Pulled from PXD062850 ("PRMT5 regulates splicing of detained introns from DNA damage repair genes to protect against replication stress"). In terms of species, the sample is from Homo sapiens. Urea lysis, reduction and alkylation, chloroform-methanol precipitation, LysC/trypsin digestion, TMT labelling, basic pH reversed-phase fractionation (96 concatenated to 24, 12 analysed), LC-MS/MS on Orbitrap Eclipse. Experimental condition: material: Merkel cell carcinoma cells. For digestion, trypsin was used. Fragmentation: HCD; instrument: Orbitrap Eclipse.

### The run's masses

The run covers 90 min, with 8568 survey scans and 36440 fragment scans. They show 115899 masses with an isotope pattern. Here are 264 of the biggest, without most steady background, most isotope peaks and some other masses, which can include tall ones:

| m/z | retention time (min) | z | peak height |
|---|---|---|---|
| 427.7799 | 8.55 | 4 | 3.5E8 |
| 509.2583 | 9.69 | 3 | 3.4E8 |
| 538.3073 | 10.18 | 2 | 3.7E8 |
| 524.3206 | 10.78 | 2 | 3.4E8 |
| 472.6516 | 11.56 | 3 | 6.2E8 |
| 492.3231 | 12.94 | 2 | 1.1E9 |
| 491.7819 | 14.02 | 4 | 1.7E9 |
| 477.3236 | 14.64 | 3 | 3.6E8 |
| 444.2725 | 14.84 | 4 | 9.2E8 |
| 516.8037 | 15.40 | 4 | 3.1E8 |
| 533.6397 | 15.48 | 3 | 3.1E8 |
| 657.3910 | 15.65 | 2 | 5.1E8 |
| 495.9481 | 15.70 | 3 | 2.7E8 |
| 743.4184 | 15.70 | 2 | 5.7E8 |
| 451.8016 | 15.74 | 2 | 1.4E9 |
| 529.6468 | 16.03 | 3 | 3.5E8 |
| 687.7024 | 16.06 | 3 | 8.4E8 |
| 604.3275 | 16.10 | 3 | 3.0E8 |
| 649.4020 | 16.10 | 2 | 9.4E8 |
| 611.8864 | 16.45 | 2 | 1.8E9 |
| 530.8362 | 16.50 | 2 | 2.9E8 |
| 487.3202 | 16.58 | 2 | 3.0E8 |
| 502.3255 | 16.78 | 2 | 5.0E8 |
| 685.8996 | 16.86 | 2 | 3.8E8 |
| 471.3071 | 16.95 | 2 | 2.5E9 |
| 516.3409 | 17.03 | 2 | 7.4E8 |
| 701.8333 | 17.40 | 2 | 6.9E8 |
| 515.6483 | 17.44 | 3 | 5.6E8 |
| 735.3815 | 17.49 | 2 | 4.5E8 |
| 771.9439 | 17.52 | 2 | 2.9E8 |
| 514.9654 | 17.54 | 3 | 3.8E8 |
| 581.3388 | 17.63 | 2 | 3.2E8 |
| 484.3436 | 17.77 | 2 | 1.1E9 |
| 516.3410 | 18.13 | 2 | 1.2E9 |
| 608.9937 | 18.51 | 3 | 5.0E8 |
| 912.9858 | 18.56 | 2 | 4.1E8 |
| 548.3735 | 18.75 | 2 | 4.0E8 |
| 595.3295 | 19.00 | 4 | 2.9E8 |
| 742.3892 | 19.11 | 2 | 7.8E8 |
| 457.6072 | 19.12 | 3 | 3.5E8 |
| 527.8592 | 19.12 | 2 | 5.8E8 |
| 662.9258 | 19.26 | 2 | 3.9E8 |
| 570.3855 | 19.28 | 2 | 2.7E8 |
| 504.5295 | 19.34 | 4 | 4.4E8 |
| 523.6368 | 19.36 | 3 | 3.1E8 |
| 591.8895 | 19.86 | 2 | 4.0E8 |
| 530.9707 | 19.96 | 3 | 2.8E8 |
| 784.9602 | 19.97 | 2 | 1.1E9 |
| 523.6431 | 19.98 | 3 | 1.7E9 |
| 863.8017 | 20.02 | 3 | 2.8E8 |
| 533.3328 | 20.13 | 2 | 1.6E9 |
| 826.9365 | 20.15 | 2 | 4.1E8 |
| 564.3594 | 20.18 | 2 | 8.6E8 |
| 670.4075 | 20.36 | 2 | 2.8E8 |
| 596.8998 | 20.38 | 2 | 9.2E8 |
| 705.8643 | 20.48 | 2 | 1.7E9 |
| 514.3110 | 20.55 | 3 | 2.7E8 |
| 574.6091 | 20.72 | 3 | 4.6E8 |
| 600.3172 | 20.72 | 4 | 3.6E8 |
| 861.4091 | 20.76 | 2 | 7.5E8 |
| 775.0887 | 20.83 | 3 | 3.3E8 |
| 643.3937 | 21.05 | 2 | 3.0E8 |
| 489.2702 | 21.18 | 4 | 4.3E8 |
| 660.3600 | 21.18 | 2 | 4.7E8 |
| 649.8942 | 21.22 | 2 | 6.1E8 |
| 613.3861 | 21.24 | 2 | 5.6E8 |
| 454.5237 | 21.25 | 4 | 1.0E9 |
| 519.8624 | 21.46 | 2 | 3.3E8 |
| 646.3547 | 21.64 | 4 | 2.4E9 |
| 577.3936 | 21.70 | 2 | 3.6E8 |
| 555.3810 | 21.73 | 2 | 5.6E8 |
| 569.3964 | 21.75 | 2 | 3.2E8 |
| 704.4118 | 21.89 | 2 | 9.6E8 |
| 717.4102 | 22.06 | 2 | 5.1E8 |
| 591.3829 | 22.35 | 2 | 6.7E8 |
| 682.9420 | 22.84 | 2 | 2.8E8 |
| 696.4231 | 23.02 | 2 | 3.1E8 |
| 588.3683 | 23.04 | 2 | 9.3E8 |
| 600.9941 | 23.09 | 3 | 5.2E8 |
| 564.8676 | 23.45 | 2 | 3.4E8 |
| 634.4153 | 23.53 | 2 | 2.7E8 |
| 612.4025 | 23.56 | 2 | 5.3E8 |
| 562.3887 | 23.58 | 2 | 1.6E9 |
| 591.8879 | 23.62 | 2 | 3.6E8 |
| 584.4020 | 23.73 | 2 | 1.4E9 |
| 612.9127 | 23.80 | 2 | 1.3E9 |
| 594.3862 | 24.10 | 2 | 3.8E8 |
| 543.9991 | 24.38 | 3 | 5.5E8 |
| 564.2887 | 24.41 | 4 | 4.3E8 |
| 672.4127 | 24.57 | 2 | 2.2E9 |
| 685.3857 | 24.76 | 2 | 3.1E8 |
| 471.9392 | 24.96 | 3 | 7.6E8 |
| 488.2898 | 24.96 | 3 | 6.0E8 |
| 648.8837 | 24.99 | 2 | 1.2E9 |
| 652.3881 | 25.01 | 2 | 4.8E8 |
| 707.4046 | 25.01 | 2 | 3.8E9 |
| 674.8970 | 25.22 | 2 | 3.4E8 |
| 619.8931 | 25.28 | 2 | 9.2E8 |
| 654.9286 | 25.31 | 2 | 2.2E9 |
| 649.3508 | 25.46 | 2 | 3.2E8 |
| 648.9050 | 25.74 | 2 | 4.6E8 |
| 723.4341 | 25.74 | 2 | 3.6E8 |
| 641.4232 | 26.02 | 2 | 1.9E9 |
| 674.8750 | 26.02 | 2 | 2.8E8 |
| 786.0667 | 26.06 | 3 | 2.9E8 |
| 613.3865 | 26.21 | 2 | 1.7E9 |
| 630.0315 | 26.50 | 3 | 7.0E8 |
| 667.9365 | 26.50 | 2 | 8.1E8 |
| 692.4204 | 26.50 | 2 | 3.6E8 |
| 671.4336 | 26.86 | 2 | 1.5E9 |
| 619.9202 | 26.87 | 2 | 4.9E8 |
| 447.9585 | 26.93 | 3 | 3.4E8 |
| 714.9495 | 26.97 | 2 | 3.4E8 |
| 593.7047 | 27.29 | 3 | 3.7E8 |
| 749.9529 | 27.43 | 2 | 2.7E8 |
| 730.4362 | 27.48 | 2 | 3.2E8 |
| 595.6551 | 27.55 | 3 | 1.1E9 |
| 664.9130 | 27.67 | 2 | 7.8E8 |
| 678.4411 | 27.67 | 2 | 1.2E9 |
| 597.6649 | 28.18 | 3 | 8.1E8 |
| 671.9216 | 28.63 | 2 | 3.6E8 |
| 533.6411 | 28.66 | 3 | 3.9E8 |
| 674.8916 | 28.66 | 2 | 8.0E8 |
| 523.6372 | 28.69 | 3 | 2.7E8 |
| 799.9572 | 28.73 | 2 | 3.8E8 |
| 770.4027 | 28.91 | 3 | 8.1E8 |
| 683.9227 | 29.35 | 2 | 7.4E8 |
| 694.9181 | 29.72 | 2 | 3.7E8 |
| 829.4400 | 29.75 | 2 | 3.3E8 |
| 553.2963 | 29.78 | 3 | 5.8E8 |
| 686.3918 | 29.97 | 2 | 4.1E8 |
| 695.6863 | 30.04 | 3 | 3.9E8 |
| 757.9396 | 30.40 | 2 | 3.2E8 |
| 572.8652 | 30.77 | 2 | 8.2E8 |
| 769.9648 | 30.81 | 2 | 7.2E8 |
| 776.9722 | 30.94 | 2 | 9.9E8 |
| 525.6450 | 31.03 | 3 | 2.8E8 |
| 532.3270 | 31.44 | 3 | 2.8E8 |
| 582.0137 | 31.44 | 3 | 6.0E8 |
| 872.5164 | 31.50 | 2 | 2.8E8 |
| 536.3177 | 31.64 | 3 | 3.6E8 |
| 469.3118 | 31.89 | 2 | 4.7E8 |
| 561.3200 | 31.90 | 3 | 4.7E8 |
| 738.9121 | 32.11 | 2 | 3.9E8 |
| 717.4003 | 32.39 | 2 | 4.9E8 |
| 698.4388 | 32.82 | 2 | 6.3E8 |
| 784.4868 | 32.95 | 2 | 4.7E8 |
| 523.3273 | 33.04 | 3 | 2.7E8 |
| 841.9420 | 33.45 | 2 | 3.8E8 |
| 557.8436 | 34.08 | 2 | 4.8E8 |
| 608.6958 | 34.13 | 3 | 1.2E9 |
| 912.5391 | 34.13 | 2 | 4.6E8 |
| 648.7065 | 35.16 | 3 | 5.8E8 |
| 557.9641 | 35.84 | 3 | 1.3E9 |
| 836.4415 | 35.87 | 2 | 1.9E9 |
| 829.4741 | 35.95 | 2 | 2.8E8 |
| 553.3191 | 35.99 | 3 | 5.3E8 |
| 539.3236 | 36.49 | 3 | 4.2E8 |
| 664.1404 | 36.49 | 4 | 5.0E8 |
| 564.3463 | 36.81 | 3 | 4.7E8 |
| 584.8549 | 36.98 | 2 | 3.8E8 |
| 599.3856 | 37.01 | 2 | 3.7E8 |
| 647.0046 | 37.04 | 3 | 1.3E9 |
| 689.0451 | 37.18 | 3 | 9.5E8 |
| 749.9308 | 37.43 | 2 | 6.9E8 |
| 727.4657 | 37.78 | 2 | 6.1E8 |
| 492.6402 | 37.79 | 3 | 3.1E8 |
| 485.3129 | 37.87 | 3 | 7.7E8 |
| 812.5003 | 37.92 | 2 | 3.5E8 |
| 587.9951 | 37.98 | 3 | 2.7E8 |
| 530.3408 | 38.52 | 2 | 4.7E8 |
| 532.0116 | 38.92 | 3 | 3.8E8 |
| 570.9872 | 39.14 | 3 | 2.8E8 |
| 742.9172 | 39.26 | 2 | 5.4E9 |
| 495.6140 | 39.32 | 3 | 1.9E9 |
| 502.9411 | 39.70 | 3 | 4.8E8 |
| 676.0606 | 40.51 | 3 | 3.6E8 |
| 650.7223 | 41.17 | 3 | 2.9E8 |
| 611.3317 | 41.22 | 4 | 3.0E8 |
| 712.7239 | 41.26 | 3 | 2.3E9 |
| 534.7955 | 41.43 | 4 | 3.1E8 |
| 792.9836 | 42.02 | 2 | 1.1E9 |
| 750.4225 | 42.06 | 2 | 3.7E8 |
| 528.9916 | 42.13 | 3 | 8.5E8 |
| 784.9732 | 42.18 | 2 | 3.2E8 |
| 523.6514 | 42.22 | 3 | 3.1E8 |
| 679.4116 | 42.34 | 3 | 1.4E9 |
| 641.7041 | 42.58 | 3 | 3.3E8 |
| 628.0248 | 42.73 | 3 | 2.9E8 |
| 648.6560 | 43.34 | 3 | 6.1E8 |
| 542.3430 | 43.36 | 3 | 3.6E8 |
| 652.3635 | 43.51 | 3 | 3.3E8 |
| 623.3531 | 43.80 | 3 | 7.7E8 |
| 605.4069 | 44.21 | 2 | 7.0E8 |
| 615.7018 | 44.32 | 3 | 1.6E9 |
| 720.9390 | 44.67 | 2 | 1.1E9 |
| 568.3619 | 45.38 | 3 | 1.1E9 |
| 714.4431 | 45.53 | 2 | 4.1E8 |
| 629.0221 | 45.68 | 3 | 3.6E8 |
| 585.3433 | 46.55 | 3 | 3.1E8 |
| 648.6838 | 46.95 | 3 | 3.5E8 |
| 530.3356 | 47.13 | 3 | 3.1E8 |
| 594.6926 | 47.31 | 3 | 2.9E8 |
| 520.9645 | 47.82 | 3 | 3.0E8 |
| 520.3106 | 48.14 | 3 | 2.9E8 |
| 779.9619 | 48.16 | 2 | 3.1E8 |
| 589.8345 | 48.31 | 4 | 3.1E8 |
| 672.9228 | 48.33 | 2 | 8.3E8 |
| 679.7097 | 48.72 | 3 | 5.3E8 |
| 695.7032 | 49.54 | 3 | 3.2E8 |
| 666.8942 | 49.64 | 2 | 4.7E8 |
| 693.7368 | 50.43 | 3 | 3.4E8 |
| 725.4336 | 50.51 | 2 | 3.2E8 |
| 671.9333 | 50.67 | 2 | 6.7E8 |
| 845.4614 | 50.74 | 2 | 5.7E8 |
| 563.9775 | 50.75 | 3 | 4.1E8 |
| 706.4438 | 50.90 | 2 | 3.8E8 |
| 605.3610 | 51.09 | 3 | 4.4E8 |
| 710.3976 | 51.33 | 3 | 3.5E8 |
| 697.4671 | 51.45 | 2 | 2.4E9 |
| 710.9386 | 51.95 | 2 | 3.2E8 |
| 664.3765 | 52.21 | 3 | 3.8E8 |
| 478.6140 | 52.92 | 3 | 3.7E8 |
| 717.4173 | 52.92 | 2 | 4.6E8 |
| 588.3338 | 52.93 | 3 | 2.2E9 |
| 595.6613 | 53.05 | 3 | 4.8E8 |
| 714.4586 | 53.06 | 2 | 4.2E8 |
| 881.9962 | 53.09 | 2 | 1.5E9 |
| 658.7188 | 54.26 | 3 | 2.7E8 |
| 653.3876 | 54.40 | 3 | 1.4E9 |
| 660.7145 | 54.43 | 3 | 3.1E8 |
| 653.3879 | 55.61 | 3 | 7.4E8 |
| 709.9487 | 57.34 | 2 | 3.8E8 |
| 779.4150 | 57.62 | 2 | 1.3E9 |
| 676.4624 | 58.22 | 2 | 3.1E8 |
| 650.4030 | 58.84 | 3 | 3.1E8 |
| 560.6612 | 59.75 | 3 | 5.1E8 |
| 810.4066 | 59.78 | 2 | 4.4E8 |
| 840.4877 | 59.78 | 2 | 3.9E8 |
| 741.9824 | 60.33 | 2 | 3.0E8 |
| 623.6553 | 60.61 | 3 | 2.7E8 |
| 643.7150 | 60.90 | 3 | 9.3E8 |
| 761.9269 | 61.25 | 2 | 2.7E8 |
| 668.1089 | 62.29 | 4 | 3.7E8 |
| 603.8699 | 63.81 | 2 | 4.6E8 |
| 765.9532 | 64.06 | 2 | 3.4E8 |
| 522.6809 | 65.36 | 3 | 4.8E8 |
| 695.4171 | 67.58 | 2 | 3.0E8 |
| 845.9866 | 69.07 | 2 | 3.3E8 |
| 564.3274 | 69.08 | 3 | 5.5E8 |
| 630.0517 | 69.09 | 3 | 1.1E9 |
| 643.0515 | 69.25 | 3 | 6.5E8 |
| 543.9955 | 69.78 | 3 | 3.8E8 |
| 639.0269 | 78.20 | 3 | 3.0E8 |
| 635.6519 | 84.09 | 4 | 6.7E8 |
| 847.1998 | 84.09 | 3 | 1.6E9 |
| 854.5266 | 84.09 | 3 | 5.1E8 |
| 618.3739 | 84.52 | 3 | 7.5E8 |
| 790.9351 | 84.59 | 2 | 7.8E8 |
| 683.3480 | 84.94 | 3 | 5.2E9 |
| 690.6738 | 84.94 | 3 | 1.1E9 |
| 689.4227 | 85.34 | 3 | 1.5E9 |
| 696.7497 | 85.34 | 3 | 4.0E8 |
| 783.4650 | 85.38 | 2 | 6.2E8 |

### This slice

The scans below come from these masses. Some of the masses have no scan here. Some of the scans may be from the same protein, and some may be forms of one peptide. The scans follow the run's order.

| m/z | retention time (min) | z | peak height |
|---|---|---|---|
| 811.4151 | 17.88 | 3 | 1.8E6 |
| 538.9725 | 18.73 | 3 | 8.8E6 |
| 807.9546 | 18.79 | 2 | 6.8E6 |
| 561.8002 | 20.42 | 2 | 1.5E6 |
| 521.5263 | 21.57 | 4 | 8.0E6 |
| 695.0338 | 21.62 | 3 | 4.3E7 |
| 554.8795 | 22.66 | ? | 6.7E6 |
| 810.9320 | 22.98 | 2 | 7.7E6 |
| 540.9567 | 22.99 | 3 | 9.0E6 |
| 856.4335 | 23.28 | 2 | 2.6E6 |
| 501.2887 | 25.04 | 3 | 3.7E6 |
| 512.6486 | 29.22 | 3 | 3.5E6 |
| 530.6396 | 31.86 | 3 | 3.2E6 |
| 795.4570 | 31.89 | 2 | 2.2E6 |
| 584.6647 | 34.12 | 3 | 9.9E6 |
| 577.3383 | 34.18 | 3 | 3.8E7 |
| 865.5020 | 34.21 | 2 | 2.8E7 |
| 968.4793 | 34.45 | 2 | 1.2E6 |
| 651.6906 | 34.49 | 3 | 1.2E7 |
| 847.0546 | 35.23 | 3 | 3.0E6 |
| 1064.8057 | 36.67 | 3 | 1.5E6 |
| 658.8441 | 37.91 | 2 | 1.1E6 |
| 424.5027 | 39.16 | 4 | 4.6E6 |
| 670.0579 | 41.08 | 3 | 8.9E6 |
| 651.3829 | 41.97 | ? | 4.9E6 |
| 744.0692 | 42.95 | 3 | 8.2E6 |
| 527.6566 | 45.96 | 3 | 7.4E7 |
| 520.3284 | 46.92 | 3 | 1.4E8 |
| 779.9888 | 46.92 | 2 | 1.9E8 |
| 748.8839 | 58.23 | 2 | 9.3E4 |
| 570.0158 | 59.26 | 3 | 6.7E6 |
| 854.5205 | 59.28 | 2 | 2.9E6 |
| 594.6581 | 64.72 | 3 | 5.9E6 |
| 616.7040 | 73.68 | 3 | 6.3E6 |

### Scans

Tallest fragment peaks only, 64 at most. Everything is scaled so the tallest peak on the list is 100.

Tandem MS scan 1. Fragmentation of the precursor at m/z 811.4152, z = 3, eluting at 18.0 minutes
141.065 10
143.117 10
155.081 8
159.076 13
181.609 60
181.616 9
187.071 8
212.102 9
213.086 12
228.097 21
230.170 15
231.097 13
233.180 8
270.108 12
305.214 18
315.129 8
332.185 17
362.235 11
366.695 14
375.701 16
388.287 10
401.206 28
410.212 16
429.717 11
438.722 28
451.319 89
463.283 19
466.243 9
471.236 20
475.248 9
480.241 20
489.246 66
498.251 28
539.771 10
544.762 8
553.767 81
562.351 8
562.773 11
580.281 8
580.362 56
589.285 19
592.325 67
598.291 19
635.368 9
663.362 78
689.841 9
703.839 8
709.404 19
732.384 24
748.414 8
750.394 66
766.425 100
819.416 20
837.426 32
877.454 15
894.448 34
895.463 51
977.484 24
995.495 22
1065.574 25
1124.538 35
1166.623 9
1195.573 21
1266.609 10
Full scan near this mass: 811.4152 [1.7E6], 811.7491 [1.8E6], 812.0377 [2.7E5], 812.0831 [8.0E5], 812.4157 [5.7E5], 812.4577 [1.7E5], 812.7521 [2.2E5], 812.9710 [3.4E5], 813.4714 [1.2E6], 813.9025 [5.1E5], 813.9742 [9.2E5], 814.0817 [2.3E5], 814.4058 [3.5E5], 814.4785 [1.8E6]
Best candidate: [TMTpro]-GTEASSGTEAATGLEGEEK[TMTpro]
Reliability: 99%
Identified fragments:
141.07	internal AS-H2O
159.08	internal AS
187.07	internal EG
213.09	internal TE-H2O
231.10	internal TE
305.21	intact tag
362.24	b1+
401.21	internal TGLE
451.32	y1+
463.28	b2+
562.35	y2-H2O+
580.36	y2+
592.33	b3+
635.37	a4+
663.36	b4+
709.40	y3+
732.38	b5-H2O+
748.41	y4-H2O+
750.39	b5+
766.43	y4+
819.42	b6-H2O+
837.43	b6+
877.45	y5-H2O+
894.45	b7+
895.46	y5+
977.48	b8-H2O+
995.50	b8+
1065.57	y7+
1124.54	b9+
1166.62	y8+
1195.57	b10+
1266.61	b11+

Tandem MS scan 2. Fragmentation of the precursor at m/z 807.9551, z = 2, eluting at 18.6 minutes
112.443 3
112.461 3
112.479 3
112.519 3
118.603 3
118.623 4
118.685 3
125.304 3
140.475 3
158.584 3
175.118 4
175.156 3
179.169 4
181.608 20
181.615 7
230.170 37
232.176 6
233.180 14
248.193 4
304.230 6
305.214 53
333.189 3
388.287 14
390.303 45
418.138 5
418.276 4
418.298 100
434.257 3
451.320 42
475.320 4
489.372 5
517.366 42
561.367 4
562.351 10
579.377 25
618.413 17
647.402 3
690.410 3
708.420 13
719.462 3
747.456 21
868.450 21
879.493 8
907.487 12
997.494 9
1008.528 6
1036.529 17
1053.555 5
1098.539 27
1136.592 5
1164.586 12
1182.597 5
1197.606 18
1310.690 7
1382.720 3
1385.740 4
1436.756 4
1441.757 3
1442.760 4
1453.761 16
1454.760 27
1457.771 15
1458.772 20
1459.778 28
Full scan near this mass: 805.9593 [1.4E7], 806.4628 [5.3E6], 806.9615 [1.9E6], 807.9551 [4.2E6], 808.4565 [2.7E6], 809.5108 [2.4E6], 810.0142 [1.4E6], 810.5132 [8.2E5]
Best candidate: [TMTpro]-LVTEC[Carbamidomethyl]EQK[TMTpro]
Reliability: 99%
Identified fragments:
305.21	intact tag
390.30	a1+
418.14	internal C[Carbamidomethyl]EQ
418.30	b1+
451.32	y1+
489.37	a2+
517.37	b2+
561.37	y2-H2O+
562.35	y2-NH3+
579.38	y2+
618.41	b3+
690.41	y3-H2O+
708.42	y3+
719.46	a4+
747.46	b4+
868.45	y4+
879.49	a5+
907.49	b5+
997.49	y5+
1008.53	a6+
1036.53	b6+
1098.54	y6+
1136.59	a7+
1164.59	b7+
1197.61	y7+

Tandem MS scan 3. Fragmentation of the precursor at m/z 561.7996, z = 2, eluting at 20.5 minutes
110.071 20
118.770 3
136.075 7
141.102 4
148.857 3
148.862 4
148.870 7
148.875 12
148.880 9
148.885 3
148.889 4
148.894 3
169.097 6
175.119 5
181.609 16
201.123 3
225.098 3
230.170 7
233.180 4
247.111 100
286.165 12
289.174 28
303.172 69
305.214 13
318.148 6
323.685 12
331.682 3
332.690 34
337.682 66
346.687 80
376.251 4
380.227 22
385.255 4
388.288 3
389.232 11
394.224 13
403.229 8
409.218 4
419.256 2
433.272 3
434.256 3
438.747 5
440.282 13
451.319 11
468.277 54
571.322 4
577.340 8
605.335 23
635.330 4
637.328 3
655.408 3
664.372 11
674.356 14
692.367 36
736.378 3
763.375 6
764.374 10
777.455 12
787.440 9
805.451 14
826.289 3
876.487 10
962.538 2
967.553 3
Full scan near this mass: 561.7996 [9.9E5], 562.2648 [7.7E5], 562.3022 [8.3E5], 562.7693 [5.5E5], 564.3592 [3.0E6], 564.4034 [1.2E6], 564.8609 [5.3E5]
Best candidate: [TMTpro]-YHSLAPM
Reliability: 95%
Identified fragments:
110.07	imm. H
136.08	imm. Y
247.11	y2+
305.21	intact tag
318.15	y3+
394.22	b4-H2O++
403.23	b4++
409.22	internal HSLA
438.75	b5++
440.28	a1+
468.28	b1+
577.34	a2+
605.34	b2+
664.37	a3+
674.36	b3-H2O+
692.37	b3+
777.46	a4+
787.44	b4-H2O+
805.45	b4+
876.49	b5+

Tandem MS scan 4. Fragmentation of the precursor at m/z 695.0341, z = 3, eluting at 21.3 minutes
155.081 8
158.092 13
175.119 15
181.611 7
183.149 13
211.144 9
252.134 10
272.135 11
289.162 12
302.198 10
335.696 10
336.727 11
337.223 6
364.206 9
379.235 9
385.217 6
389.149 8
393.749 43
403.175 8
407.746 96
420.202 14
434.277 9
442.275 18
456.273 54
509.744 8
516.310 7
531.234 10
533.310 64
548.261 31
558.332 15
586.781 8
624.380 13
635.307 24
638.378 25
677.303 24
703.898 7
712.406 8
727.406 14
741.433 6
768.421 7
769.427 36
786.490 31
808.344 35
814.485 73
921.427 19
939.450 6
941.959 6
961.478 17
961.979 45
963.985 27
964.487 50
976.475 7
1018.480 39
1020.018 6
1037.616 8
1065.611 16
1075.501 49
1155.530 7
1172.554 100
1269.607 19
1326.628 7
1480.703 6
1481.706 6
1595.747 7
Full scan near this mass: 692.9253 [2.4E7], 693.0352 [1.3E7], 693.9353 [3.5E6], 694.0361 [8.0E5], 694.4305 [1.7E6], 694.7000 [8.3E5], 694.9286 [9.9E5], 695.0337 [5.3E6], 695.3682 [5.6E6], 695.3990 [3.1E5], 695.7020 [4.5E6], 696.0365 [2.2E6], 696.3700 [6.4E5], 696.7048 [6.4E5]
Best candidate: [TMTpro]-R[Dimethyl]GGPGGPPGPLMEQMGGR
Reliability: 85%
Other contenders: other (15%)
Identified fragments:
155.08	internal GP
158.09	y1-NH3+
175.12	y1+
183.15	internal PL-CO
211.14	internal PL
252.13	internal GPP
272.14	y3-NH3+
289.16	y3+
302.20	b3++
379.24	b5++
389.15	internal MEQ
403.18	y4-NH3+
407.75	b6++
420.20	y4+
456.27	b7++
509.74	y9++
531.23	y5-NH3+
533.31	b9++
548.26	y5+
586.78	y11++
635.31	y12++
638.38	b11++
677.30	y6+
703.90	b12++
768.42	b13++
786.49	a6+
808.34	y7+
814.49	b6+
921.43	y8+
1018.48	y9+
1037.62	a9+
1065.61	b9+
1075.50	y10+
1155.53	y11-NH3+
1172.55	y11+
1269.61	y12+
1326.63	y13+
1480.70	y15+
1481.71	y15+ isotope

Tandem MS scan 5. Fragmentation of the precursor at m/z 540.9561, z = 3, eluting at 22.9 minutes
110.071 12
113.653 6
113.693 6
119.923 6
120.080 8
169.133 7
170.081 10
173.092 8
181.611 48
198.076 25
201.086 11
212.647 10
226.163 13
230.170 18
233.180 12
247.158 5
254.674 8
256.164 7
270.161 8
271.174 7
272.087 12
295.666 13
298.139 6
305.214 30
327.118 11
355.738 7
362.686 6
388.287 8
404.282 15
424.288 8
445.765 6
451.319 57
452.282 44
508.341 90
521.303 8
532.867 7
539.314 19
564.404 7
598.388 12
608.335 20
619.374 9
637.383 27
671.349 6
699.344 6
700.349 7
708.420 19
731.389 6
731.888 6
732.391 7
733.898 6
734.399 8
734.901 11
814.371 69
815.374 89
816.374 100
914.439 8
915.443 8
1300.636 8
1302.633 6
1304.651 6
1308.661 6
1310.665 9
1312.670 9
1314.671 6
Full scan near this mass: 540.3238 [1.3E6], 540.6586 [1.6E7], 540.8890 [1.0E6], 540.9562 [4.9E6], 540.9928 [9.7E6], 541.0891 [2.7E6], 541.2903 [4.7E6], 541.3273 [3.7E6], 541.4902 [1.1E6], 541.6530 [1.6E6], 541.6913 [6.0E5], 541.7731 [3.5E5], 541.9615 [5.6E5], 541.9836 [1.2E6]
Best candidate: [TMTpro]-FSC[Carbamidomethyl]DVAEGK[TMTpro]
Reliability: 99%
Identified fragments:
120.08	imm. F
226.16	y1++
254.67	y2++
305.21	intact tag
424.29	a1+
451.32	y1+
452.28	b1+
508.34	y2+
521.30	b2-H2O+
539.31	b2+
619.37	y3-H2O+
637.38	y3+
671.35	a3+
699.34	b3+
708.42	y4+
814.37	b4+

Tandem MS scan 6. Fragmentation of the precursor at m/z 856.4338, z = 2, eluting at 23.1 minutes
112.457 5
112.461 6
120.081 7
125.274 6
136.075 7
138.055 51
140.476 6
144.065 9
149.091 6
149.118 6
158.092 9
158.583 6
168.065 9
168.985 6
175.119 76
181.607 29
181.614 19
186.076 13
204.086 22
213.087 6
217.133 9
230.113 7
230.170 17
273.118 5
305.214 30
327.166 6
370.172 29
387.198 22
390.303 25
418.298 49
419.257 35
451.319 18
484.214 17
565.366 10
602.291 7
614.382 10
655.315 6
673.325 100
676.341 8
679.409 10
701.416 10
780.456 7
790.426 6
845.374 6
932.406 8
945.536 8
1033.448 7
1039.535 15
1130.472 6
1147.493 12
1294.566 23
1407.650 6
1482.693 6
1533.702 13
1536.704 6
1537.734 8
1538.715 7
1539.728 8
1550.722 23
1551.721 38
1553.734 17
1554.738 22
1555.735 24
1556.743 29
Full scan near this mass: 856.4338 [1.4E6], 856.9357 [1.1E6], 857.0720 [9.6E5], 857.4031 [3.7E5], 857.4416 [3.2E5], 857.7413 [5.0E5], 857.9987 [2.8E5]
Best candidate: [TMTpro]-LFNTSGDATNPDR
Reliability: 99%
Identified fragments:
120.08	imm. F
158.09	y1-NH3+
175.12	y1+
213.09	internal PD
273.12	y2-NH3+
305.21	intact tag
370.17	y3-NH3+
387.20	y3+
390.30	a1+
418.30	b1+
484.21	y4-NH3+
565.37	b2+
602.29	y5+
655.32	y6-H2O+
673.33	y6+
679.41	b3+
780.46	b4+
845.37	y8+
932.41	y9+
1033.45	y10+
1039.54	b7+
1130.47	y11-NH3+
1147.49	y11+
1294.57	y12+
1537.73	b12+

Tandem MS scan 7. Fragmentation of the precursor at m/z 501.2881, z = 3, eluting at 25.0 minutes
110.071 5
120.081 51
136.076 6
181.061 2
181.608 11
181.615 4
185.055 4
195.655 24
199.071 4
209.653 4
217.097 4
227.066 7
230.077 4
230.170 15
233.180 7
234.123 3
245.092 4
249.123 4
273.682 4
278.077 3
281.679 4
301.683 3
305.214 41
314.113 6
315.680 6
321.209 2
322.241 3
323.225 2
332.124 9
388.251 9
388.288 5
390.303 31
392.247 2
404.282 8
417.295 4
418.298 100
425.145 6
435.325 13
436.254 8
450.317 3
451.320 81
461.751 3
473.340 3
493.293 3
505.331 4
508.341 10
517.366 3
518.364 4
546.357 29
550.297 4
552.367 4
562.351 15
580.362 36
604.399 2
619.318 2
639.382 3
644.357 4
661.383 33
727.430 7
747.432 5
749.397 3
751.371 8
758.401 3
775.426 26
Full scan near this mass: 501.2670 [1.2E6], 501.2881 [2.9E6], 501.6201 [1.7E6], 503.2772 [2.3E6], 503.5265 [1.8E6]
Best candidate: [TMTpro]-IQDNFEK[TMTpro]
Reliability: 99%
Identified fragments:
120.08	imm. F
230.08	internal DN
281.68	y2-H2O++
305.21	intact tag
390.30	a1+
418.30	b1+
451.32	y1+
518.36	a2+
546.36	b2+
562.35	y2-H2O+
580.36	y2+
644.36	b3-NH3+
661.38	b3+
727.43	y3+
747.43	a4+
758.40	b4-NH3+
775.43	b4+

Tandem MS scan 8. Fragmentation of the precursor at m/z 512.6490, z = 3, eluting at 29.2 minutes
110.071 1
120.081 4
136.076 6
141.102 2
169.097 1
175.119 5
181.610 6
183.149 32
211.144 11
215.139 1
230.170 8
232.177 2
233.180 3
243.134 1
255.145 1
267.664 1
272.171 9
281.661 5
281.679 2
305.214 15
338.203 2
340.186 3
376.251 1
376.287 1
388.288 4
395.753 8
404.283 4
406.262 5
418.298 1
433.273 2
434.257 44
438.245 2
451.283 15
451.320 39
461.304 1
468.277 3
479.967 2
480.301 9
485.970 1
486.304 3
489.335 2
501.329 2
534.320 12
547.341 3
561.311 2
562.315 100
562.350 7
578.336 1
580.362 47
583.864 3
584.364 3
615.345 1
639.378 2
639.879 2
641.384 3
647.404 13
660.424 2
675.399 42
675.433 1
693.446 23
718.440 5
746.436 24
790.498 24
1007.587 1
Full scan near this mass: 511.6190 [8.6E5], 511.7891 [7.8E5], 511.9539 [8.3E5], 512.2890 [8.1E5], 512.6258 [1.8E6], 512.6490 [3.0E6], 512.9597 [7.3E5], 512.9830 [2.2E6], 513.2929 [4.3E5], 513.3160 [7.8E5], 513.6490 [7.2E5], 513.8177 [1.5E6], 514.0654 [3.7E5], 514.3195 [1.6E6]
Best candidate: [TMTpro]-EQLAPLEK[TMTpro]
Reliability: 99%
Identified fragments:
141.10	internal AP-CO
169.10	internal AP
183.15	internal PL-CO
211.14	internal PL
215.14	internal LE-CO
243.13	internal LE
281.68	y2-H2O++
305.21	intact tag
340.19	internal PLE
395.75	y4++
406.26	a1+
434.26	b1+
451.32	y1+
534.32	a2+
562.32	b2+
562.35	y2-H2O+
580.36	y2+
647.40	a3+
675.40	b3+
675.43	y3-H2O+
693.45	y3+
718.44	a4+
746.44	b4+
790.50	y4+

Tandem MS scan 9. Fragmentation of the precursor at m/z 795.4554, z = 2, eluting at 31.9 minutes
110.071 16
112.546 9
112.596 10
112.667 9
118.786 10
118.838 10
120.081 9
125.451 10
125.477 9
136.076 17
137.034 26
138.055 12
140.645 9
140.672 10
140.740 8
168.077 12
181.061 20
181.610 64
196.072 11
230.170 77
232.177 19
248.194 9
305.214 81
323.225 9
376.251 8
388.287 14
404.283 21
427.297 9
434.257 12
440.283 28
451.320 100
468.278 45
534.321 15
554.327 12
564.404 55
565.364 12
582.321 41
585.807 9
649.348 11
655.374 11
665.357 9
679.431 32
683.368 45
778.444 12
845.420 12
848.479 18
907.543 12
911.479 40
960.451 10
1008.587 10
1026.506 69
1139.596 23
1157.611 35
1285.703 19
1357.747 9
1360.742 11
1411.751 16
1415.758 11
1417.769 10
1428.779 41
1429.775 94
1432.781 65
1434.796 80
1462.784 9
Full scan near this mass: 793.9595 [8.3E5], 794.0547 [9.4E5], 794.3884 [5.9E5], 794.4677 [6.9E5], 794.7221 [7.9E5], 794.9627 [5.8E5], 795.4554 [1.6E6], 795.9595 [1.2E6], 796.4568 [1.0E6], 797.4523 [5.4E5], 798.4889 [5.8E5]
Best candidate: [TMTpro]-YNTIDDLK[TMTpro]
Reliability: 99%
Identified fragments:
136.08	imm. Y
305.21	intact tag
440.28	a1+
451.32	y1+
468.28	b1+
554.33	a2+
564.40	y2+
582.32	b2+
655.37	a3+
665.36	b3-H2O+
679.43	y3+
683.37	b3+
778.44	b4-H2O+
907.54	y5+
911.48	b5+
1008.59	y6+
1026.51	b6+
1139.60	b7+

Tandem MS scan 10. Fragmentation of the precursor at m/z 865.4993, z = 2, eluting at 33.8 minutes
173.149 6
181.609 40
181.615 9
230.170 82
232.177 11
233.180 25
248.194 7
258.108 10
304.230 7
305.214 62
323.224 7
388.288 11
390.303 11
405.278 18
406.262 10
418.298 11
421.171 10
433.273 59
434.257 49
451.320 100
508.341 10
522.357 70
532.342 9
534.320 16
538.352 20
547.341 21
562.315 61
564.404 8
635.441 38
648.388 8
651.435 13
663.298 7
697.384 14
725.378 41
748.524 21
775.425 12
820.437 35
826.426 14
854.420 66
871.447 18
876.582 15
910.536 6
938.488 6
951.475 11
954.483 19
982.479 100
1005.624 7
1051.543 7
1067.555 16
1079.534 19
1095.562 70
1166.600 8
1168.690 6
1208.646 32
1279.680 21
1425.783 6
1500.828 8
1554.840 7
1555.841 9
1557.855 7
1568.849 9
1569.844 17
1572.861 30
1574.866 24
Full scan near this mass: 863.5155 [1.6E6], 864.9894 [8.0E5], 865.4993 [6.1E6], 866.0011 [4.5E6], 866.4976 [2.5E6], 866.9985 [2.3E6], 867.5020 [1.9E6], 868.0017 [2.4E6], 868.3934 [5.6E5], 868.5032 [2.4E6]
Best candidate: [TMTpro]-QEYEQLIAK[TMTpro]
Reliability: 99%
Identified fragments:
258.11	internal EQ
305.21	intact tag
405.28	a1+
421.17	internal YEQ
433.27	b1+
451.32	y1+
522.36	y2+
534.32	a2+
562.32	b2+
635.44	y3+
697.38	a3+
725.38	b3+
748.52	y4+
826.43	a4+
854.42	b4+
876.58	y5+
954.48	a5+
982.48	b5+
1005.62	y6+
1095.56	b6+
1168.69	y7+
1208.65	b7+
1279.68	b8+

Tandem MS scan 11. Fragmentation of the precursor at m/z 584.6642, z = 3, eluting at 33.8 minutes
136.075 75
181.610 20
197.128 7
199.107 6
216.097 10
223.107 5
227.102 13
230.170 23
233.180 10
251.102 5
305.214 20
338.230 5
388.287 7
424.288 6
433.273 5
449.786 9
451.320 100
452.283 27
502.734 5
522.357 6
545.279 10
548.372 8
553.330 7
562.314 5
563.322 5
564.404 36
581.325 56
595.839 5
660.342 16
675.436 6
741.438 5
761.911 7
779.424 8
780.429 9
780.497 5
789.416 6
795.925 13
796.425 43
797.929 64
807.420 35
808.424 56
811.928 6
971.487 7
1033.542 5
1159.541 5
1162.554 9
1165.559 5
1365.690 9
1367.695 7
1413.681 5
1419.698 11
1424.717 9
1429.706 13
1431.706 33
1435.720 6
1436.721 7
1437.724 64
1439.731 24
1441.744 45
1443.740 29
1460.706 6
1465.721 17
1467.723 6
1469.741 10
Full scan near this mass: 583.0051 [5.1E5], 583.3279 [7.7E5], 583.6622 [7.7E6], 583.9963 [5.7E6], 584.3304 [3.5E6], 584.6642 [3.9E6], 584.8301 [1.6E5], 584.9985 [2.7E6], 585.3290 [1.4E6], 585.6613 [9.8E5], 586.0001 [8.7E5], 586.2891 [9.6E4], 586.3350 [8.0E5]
Best candidate: not identified

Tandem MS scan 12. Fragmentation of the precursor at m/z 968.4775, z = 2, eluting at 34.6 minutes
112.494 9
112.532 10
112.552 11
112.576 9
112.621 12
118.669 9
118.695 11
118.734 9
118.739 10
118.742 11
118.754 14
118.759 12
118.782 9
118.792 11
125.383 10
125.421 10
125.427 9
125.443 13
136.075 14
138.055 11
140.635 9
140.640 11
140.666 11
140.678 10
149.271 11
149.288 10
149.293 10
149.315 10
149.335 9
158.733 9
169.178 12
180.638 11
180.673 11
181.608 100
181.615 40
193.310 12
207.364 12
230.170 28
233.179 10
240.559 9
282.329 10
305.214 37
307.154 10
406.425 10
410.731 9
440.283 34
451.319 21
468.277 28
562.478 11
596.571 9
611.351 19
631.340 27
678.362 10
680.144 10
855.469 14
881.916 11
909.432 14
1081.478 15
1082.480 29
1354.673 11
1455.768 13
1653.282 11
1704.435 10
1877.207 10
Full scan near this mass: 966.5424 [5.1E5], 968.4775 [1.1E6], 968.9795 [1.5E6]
Best candidate: [TMTpro]-YYYDGDMIC[Carbamidomethyl]K[TMTpro]
Reliability: 99%
Identified fragments:
136.08	imm. Y
305.21	intact tag
440.28	a1+
451.32	y1+
468.28	b1+
611.35	y2+
631.34	b2+
855.47	y4+
909.43	b4+
1081.48	b6+

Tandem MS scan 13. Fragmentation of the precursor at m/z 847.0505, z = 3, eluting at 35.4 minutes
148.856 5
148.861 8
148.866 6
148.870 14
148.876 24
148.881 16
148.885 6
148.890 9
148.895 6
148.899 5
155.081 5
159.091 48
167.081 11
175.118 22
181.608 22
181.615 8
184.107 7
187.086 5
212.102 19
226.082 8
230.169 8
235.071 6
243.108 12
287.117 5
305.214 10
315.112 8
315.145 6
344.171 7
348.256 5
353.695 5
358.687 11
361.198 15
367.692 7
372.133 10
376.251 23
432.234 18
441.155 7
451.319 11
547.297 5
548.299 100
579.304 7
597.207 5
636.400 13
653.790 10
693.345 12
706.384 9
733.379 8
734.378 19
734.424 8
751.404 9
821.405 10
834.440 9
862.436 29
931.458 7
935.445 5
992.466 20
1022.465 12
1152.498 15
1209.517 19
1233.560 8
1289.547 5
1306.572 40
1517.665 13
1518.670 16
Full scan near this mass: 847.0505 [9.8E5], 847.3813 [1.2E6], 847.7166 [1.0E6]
Best candidate: [TMTpro]-AGDWQC[Carbamidomethyl]PNPGC[Carbamidomethyl]GNQNFAWR
Reliability: 99%
Identified fragments:
155.08	internal PG
159.09	imm. W
175.12	y1+
184.11	internal PN-CO
212.10	internal PN
243.11	internal NQ
305.21	intact tag
315.11	internal PGC[Carbamidomethyl]
315.15	internal WQ
344.17	y2-NH3+
348.26	a1+
361.20	y2+
372.13	internal C[Carbamidomethyl]PN
376.25	b1+
432.23	y3+
548.30	b3+
579.30	y4+
653.79	y11++
693.35	y5+
706.38	a4+
734.38	b4+
821.41	y6+
834.44	a5+
862.44	b5+
935.45	y7+
992.47	y8+
1022.47	b6+
1152.50	y9+
1209.52	y10+
1233.56	b8+
1289.55	y11-NH3+
1306.57	y11+
1517.67	y13+
1518.67	y13+ isotope

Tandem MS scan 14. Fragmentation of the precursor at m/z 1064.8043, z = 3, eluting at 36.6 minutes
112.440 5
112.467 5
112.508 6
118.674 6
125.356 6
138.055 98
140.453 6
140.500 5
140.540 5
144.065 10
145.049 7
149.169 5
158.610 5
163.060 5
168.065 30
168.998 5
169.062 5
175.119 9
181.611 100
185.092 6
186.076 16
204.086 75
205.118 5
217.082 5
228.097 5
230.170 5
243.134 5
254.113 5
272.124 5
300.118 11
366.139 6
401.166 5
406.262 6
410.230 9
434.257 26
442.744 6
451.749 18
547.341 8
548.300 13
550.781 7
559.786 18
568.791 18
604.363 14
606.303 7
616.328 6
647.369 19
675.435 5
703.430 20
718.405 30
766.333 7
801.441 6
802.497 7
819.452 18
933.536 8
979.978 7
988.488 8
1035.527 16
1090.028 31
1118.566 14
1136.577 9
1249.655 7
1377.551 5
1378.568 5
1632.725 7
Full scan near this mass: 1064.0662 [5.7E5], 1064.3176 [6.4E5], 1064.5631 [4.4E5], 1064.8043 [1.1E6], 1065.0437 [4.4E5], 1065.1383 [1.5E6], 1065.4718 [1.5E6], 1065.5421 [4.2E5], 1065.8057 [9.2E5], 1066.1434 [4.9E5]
Best candidate: [TMTpro]-ELGVVMYN[Glycan:HexNAc2Hex5]C[Carbamidomethyl]SC[Carbamidomethyl]LAR
Reliability: 90%
Identified fragments:
138.06	HexNAc fragment oxonium
144.07	HexNAc fragment oxonium
168.07	HexNAc-2H2O oxonium
175.12	y1+
186.08	HexNAc-H2O oxonium
204.09	HexNAc oxonium
366.14	HexHexNAc oxonium
406.26	a1+
434.26	b1+
547.34	b2+
604.36	b3+
606.30	y5+
675.44	a4+
703.43	b4+
766.33	y6+
802.50	b5+
933.54	b6+
988.49	Y0++
1090.03	Y1++

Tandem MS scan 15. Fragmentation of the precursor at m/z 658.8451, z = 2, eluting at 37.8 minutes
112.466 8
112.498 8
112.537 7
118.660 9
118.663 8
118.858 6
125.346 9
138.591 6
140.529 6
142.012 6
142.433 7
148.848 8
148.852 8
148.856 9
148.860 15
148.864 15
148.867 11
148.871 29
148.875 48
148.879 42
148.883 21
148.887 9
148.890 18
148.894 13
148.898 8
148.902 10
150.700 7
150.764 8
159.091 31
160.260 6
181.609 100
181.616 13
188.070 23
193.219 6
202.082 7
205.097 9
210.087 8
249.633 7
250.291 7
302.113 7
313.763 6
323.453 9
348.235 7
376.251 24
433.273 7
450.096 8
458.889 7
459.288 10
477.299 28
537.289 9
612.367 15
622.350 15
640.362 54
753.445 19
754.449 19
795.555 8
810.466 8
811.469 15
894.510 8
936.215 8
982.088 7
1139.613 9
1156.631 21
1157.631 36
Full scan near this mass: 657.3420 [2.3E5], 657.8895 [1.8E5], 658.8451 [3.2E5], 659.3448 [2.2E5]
Best candidate: [TMTpro]-ATYIGTSNW
Reliability: 99%
Identified fragments:
159.09	imm. W
205.10	y1+
302.11	y2-NH3+
376.25	b1+
459.29	b2-H2O+
477.30	b2+
612.37	a3+
622.35	b3-H2O+
640.36	b3+
753.45	b4+
810.47	b5+

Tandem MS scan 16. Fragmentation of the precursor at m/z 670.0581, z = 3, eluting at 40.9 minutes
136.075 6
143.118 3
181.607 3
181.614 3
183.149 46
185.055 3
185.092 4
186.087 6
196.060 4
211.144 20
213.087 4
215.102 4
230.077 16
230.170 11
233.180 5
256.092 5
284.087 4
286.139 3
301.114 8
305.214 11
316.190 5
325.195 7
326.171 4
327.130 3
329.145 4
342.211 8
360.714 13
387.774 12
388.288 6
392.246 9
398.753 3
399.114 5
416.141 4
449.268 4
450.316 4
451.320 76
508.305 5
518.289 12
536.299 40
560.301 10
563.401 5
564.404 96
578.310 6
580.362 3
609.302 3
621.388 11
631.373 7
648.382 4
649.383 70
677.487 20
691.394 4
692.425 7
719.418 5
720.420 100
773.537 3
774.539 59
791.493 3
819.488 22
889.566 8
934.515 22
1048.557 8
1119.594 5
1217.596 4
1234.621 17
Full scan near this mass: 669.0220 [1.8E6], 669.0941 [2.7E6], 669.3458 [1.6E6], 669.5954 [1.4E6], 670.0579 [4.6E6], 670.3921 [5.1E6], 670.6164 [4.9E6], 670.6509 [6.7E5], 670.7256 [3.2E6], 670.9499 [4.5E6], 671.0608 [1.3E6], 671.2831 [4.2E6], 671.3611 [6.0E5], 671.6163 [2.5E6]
Best candidate: [TMTpro]-SGSLAVDNADPILK[TMTpro]
Reliability: 99%
Identified fragments:
183.15	internal PI-CO
185.09	internal DP-CO
186.09	internal NA
211.14	internal PI
213.09	internal DP
215.10	internal VD
230.08	internal DN
286.14	internal AVD
301.11	internal DNA
305.21	intact tag
326.17	internal DPI
329.15	internal VDN
387.77	y4++
392.25	b1+
416.14	internal DNAD
449.27	b2+
451.32	y1+
508.31	a3+
518.29	b3-H2O+
536.30	b3+
564.40	y2+
621.39	a4+
631.37	b4-H2O+
649.38	b4+
677.49	y3+
692.43	a5+
720.42	b5+
774.54	y4+
791.49	a6+
819.49	b6+
889.57	y5+
934.52	b7+
1048.56	b8+
1119.59	b9+
1217.60	b10-NH3+
1234.62	b10+

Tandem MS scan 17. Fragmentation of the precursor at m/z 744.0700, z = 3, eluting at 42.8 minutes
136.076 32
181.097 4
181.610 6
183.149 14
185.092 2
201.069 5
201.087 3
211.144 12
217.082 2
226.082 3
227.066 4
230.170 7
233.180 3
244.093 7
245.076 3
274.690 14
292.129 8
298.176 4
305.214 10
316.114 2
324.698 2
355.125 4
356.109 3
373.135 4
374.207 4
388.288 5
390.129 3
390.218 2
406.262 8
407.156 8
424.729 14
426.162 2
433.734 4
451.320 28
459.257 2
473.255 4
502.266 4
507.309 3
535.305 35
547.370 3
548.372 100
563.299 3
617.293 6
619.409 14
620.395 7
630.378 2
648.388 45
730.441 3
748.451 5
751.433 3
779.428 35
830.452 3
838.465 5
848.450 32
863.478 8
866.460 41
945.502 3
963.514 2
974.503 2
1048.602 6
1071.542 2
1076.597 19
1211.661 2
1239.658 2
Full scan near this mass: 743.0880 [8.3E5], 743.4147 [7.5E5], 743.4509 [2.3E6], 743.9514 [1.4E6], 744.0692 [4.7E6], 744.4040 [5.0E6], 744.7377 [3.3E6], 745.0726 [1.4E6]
Best candidate: [TMTpro]-TEIMSPLYQDEAPK[TMTpro]
Reliability: 99%
Identified fragments:
136.08	imm. Y
183.15	internal PL-CO
185.09	internal SP
201.09	internal EA
211.14	internal PL
217.08	internal DE-CO
227.07	internal DE-H2O
244.09	internal QD
245.08	internal DE
274.69	y2++
292.13	internal YQ
298.18	internal SPL
305.21	intact tag
316.11	internal DEA
355.13	internal QDE-H2O
373.14	internal QDE
374.21	internal PLY
406.26	b1+
407.16	internal YQD
451.32	y1+
502.27	internal PLYQ
507.31	a2+
535.31	b2+
548.37	y2+
617.29	internal PLYQD
619.41	y3+
620.40	a3+
630.38	b3-H2O+
648.39	b3+
730.44	y4-H2O+
748.45	y4+
751.43	a4+
779.43	b4+
838.47	a5+
848.45	y12++
863.48	y5+
866.46	b5+
945.50	b6-H2O+
963.51	b6+
974.50	y6-NH3+
1048.60	a7+
1076.60	b7+
1211.66	a8+
1239.66	b8+

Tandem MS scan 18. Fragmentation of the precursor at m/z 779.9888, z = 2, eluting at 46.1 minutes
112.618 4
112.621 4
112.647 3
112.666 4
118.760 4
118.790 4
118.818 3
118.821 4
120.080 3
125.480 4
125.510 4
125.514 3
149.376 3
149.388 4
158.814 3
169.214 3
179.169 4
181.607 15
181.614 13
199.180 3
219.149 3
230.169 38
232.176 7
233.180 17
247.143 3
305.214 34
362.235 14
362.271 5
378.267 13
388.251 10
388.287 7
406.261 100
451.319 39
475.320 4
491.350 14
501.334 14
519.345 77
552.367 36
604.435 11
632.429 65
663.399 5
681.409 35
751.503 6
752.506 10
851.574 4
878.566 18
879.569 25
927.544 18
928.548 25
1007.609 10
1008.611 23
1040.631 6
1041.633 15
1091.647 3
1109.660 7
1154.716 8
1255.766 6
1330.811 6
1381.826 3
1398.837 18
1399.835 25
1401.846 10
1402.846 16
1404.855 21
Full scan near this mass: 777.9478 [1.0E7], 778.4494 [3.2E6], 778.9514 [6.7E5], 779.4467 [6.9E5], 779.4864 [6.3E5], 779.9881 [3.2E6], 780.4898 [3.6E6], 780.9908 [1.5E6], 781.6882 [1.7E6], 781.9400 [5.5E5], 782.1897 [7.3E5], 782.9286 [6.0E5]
Best candidate: [TMTpro]-TIIFVETK[TMTpro]
Reliability: 99%
Identified fragments:
120.08	imm. F
219.15	internal FV-CO
247.14	internal FV
305.21	intact tag
378.27	a1+
406.26	b1+
451.32	y1+
491.35	a2+
501.33	b2-H2O+
519.35	b2+
552.37	y2+
604.44	a3+
632.43	b3+
663.40	y3-H2O+
681.41	y3+
878.57	b5+
927.54	y5+
1007.61	b6+
1040.63	y6+

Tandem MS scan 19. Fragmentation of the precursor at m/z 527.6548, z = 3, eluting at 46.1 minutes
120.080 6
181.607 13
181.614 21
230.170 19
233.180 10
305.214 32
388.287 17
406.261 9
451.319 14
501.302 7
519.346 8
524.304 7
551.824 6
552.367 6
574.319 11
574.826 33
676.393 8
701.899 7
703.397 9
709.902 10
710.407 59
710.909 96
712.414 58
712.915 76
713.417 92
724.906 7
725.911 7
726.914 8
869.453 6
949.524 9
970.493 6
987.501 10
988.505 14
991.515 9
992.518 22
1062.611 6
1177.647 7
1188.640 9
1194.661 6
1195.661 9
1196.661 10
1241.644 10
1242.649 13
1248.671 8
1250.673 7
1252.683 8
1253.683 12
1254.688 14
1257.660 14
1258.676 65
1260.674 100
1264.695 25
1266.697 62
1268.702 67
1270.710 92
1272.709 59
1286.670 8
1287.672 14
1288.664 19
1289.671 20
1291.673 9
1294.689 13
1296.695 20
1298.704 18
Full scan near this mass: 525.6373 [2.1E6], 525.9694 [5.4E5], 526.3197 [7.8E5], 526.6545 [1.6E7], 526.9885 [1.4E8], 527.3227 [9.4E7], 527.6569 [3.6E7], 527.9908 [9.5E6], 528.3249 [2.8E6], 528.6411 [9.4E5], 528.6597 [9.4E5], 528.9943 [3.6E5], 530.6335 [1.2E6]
Best candidate: [TMTpro]-TIIFVETK[TMTpro] plus a sodium ion in place of a proton (+21.982 Da), site not determined
Reliability: 40%
Other contenders: other (60%)
Identified fragments:
120.08	imm. F
305.21	intact tag
406.26	b1+
451.32	y1+
519.35	b2+
552.37	y2+
703.40	y3+
949.52	y5+
1062.61	y6+

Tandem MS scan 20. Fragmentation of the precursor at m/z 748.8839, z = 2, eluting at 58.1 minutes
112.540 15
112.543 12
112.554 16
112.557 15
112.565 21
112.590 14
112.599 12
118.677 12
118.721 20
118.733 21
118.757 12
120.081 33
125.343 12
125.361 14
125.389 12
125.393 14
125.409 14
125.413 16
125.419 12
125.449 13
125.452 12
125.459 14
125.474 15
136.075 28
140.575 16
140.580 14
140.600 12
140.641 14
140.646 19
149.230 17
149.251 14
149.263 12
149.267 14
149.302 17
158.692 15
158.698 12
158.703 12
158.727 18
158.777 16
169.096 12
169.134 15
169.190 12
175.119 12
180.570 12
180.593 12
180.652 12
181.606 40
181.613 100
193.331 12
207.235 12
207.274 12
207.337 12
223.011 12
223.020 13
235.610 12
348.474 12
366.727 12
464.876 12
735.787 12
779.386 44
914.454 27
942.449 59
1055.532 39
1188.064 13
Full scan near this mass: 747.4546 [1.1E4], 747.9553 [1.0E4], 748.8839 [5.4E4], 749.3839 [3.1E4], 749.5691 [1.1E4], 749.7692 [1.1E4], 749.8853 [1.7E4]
Best candidate: [TMTpro]-NSESGYILFY
Reliability: 25%
Other contenders: other (75%)
Identified fragments:
120.08	imm. F
136.08	imm. Y
779.39	b5+
914.45	a6+
942.45	b6+
1055.53	b7+

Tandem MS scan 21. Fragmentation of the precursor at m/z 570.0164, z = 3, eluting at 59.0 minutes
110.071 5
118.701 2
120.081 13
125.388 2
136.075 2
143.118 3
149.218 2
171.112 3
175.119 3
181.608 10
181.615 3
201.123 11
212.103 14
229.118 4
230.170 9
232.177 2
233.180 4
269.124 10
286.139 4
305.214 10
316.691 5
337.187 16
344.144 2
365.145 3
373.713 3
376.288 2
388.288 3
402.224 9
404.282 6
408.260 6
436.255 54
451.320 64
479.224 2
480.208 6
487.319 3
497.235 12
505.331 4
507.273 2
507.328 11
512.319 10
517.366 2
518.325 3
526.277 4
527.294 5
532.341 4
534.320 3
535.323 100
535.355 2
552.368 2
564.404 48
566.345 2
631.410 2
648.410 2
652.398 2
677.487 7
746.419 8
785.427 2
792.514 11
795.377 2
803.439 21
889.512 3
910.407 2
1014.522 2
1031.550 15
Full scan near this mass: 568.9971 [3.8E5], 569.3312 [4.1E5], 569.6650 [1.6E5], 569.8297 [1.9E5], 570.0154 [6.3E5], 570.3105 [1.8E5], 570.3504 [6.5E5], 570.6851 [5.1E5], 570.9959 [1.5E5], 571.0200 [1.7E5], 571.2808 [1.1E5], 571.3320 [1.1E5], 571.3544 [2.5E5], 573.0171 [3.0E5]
Best candidate: [TMTpro]-MVPNGLDILK[TMTpro]
Reliability: 99%
Identified fragments:
143.12	internal GL-CO
171.11	internal GL
201.12	internal LD-CO
212.10	internal PN
229.12	internal LD
269.12	internal PNG
286.14	internal GLD
305.21	intact tag
408.26	a1+
436.26	b1+
451.32	y1+
497.24	internal PNGLD
507.33	a2+
535.32	b2+
564.40	y2+
677.49	y3+
746.42	b4+
785.43	b5-H2O+
792.51	y4+
803.44	b5+
1014.52	b7-NH3+
1031.55	b7+

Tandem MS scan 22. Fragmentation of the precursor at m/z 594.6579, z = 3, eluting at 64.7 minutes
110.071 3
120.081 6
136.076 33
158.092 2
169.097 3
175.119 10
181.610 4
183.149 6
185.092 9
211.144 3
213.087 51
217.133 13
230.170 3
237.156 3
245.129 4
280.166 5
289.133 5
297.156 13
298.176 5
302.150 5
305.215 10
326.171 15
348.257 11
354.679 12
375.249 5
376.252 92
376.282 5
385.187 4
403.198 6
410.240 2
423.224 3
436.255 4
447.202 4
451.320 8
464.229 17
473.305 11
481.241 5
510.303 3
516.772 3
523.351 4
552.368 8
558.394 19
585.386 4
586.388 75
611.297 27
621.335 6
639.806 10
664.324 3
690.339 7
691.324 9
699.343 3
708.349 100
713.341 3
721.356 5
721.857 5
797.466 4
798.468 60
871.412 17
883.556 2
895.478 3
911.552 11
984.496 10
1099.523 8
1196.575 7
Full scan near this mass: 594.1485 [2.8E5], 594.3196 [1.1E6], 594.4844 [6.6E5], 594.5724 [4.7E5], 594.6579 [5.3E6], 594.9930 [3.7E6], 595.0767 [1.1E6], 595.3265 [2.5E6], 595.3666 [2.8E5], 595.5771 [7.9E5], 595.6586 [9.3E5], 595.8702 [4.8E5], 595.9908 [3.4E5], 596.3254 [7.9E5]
Best candidate: [TMTpro]-APLPDLYPFGTMR
Reliability: 99%
Identified fragments:
120.08	imm. F
136.08	imm. Y
158.09	y1-NH3+
175.12	y1+
183.15	internal PL-CO
185.09	internal PD-CO
211.14	internal PL
213.09	internal PD
217.13	internal PF-CO
245.13	internal PF
289.13	y2-NH3+
302.15	internal PFG
305.22	intact tag
326.17	internal LPD
348.26	a1+
354.68	y6++
376.25	b1+
403.20	internal PFGT
423.22	internal PLPD
447.20	y4-NH3+
464.23	y4+
473.31	b2+
558.39	a3+
586.39	b3+
611.30	y5+
690.34	y6-H2O+
691.32	y6-NH3+
708.35	y6+
798.47	b5+
871.41	y7+
883.56	a6+
911.55	b6+
984.50	y8+
1099.52	y9+
1196.58	y10+

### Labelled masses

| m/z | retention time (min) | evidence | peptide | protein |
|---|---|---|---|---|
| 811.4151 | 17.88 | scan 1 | [TMTpro]-GTEASSGTEAATGLEGEEK[TMTpro] | FTSJ3 |
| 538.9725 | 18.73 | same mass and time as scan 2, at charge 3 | [TMTpro]-LVTEC[Carbamidomethyl]EQK[TMTpro] | GABPA |
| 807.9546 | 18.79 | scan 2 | [TMTpro]-LVTEC[Carbamidomethyl]EQK[TMTpro] | GABPA |
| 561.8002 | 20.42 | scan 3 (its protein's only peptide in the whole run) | [TMTpro]-YHSLAPM | RAB5C (or a close relative) (rests on one peptide) |
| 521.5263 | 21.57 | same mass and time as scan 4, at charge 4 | [TMTpro]-R[Dimethyl]GGPGGPPGPLMEQMGGR | EWSR1 |
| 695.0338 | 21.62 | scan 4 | [TMTpro]-R[Dimethyl]GGPGGPPGPLMEQMGGR | EWSR1 |
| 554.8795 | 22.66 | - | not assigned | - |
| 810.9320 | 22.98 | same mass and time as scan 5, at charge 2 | [TMTpro]-FSC[Carbamidomethyl]DVAEGK[TMTpro] | AGL |
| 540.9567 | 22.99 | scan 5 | [TMTpro]-FSC[Carbamidomethyl]DVAEGK[TMTpro] | AGL |
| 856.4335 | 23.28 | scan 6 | [TMTpro]-LFNTSGDATNPDR | USP12 |
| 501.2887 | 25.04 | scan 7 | [TMTpro]-IQDNFEK[TMTpro] | AGL |
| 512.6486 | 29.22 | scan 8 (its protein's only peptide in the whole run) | [TMTpro]-EQLAPLEK[TMTpro] | MCU (rests on one peptide) |
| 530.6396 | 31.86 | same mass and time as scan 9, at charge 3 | [TMTpro]-YNTIDDLK[TMTpro] | KRT9 (or a close relative), a contaminant |
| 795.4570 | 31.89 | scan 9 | [TMTpro]-YNTIDDLK[TMTpro] | KRT9 (or a close relative), a contaminant |
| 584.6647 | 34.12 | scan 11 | not assigned | - |
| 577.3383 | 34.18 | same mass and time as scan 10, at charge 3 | [TMTpro]-QEYEQLIAK[TMTpro] | KRT9 (or a close relative), a contaminant |
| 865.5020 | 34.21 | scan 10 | [TMTpro]-QEYEQLIAK[TMTpro] | KRT9 (or a close relative), a contaminant |
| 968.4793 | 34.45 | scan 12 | [TMTpro]-YYYDGDMIC[Carbamidomethyl]K[TMTpro] | GABPA |
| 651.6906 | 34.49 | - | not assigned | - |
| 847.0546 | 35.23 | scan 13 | [TMTpro]-AGDWQC[Carbamidomethyl]PNPGC[Carbamidomethyl]GNQNFAWR | EWSR1 |
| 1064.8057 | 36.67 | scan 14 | [TMTpro]-ELGVVMYN[Glycan:HexNAc2Hex5]C[Carbamidomethyl]SC[Carbamidomethyl]LAR | PLD3 |
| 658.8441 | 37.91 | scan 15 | [TMTpro]-ATYIGTSNW | PLD3 |
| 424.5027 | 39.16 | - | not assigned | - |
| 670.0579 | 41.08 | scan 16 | [TMTpro]-SGSLAVDNADPILK[TMTpro] | AGL |
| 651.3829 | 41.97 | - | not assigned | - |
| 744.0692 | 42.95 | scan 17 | [TMTpro]-TEIMSPLYQDEAPK[TMTpro] | FTSJ3 |
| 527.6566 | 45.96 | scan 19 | [TMTpro]-TIIFVETK[TMTpro] with a sodium ion in place of a proton (+21.982 Da) (unlocalised) (only a guess) | DDX17, if the peptide is right |
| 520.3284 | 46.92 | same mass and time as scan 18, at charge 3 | [TMTpro]-TIIFVETK[TMTpro] | DDX17 |
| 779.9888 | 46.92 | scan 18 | [TMTpro]-TIIFVETK[TMTpro] | DDX17 |
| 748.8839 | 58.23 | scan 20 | [TMTpro]-NSESGYILFY (only a guess) | USP12 (or a close relative), if the peptide is right |
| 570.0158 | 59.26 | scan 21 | [TMTpro]-MVPNGLDILK[TMTpro] | AGL |
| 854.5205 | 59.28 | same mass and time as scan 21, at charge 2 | [TMTpro]-MVPNGLDILK[TMTpro] | AGL |
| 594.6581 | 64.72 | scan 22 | [TMTpro]-APLPDLYPFGTMR | DDX17 |
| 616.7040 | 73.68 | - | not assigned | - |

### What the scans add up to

- Scans 1 and 17: 2 peptides of pre-rRNA 2'-O-ribose RNA methyltransferase FTSJ3 (FTSJ3, Q8IY81). These scans cover residues 580-612 of its 847 residues.
- Scans 2 and 12: 2 peptides of GA-binding protein alpha chain (GABPA, Q06546). These scans cover residues 380-389 and 417-424 of its 454 residues.
- Scans 4 and 13: 2 peptides of RNA-binding protein EWS (EWSR1, Q01844). These scans cover residues 519-537 and 615-632 of its 656 residues.
- Scans 5, 7, 16 and 21: 4 peptides of Glycogen debranching enzyme (AGL, P35573). These scans cover residues 257-265, 876-889, 1167-1176 and 1331-1337 of its 1532 residues.
- Scans 9 and 10: 2 peptides of Keratin, type I cytoskeletal 9 (KRT9, P35527), a common contaminant. These scans cover residues 205-212 and 328-336 of its 623 residues.
- Scans 14 and 15: 2 peptides of 5'-3' exonuclease PLD3 (PLD3, Q8IV08). These scans cover residues 229-242 and 425-433 of its 490 residues.
- Scans 18 and 22: 2 peptides of Probable ATP-dependent RNA helicase DDX17 (DDX17, Q92841). These scans cover residues 69-81 and 421-428 of its 729 residues. Scan 19 may belong here too.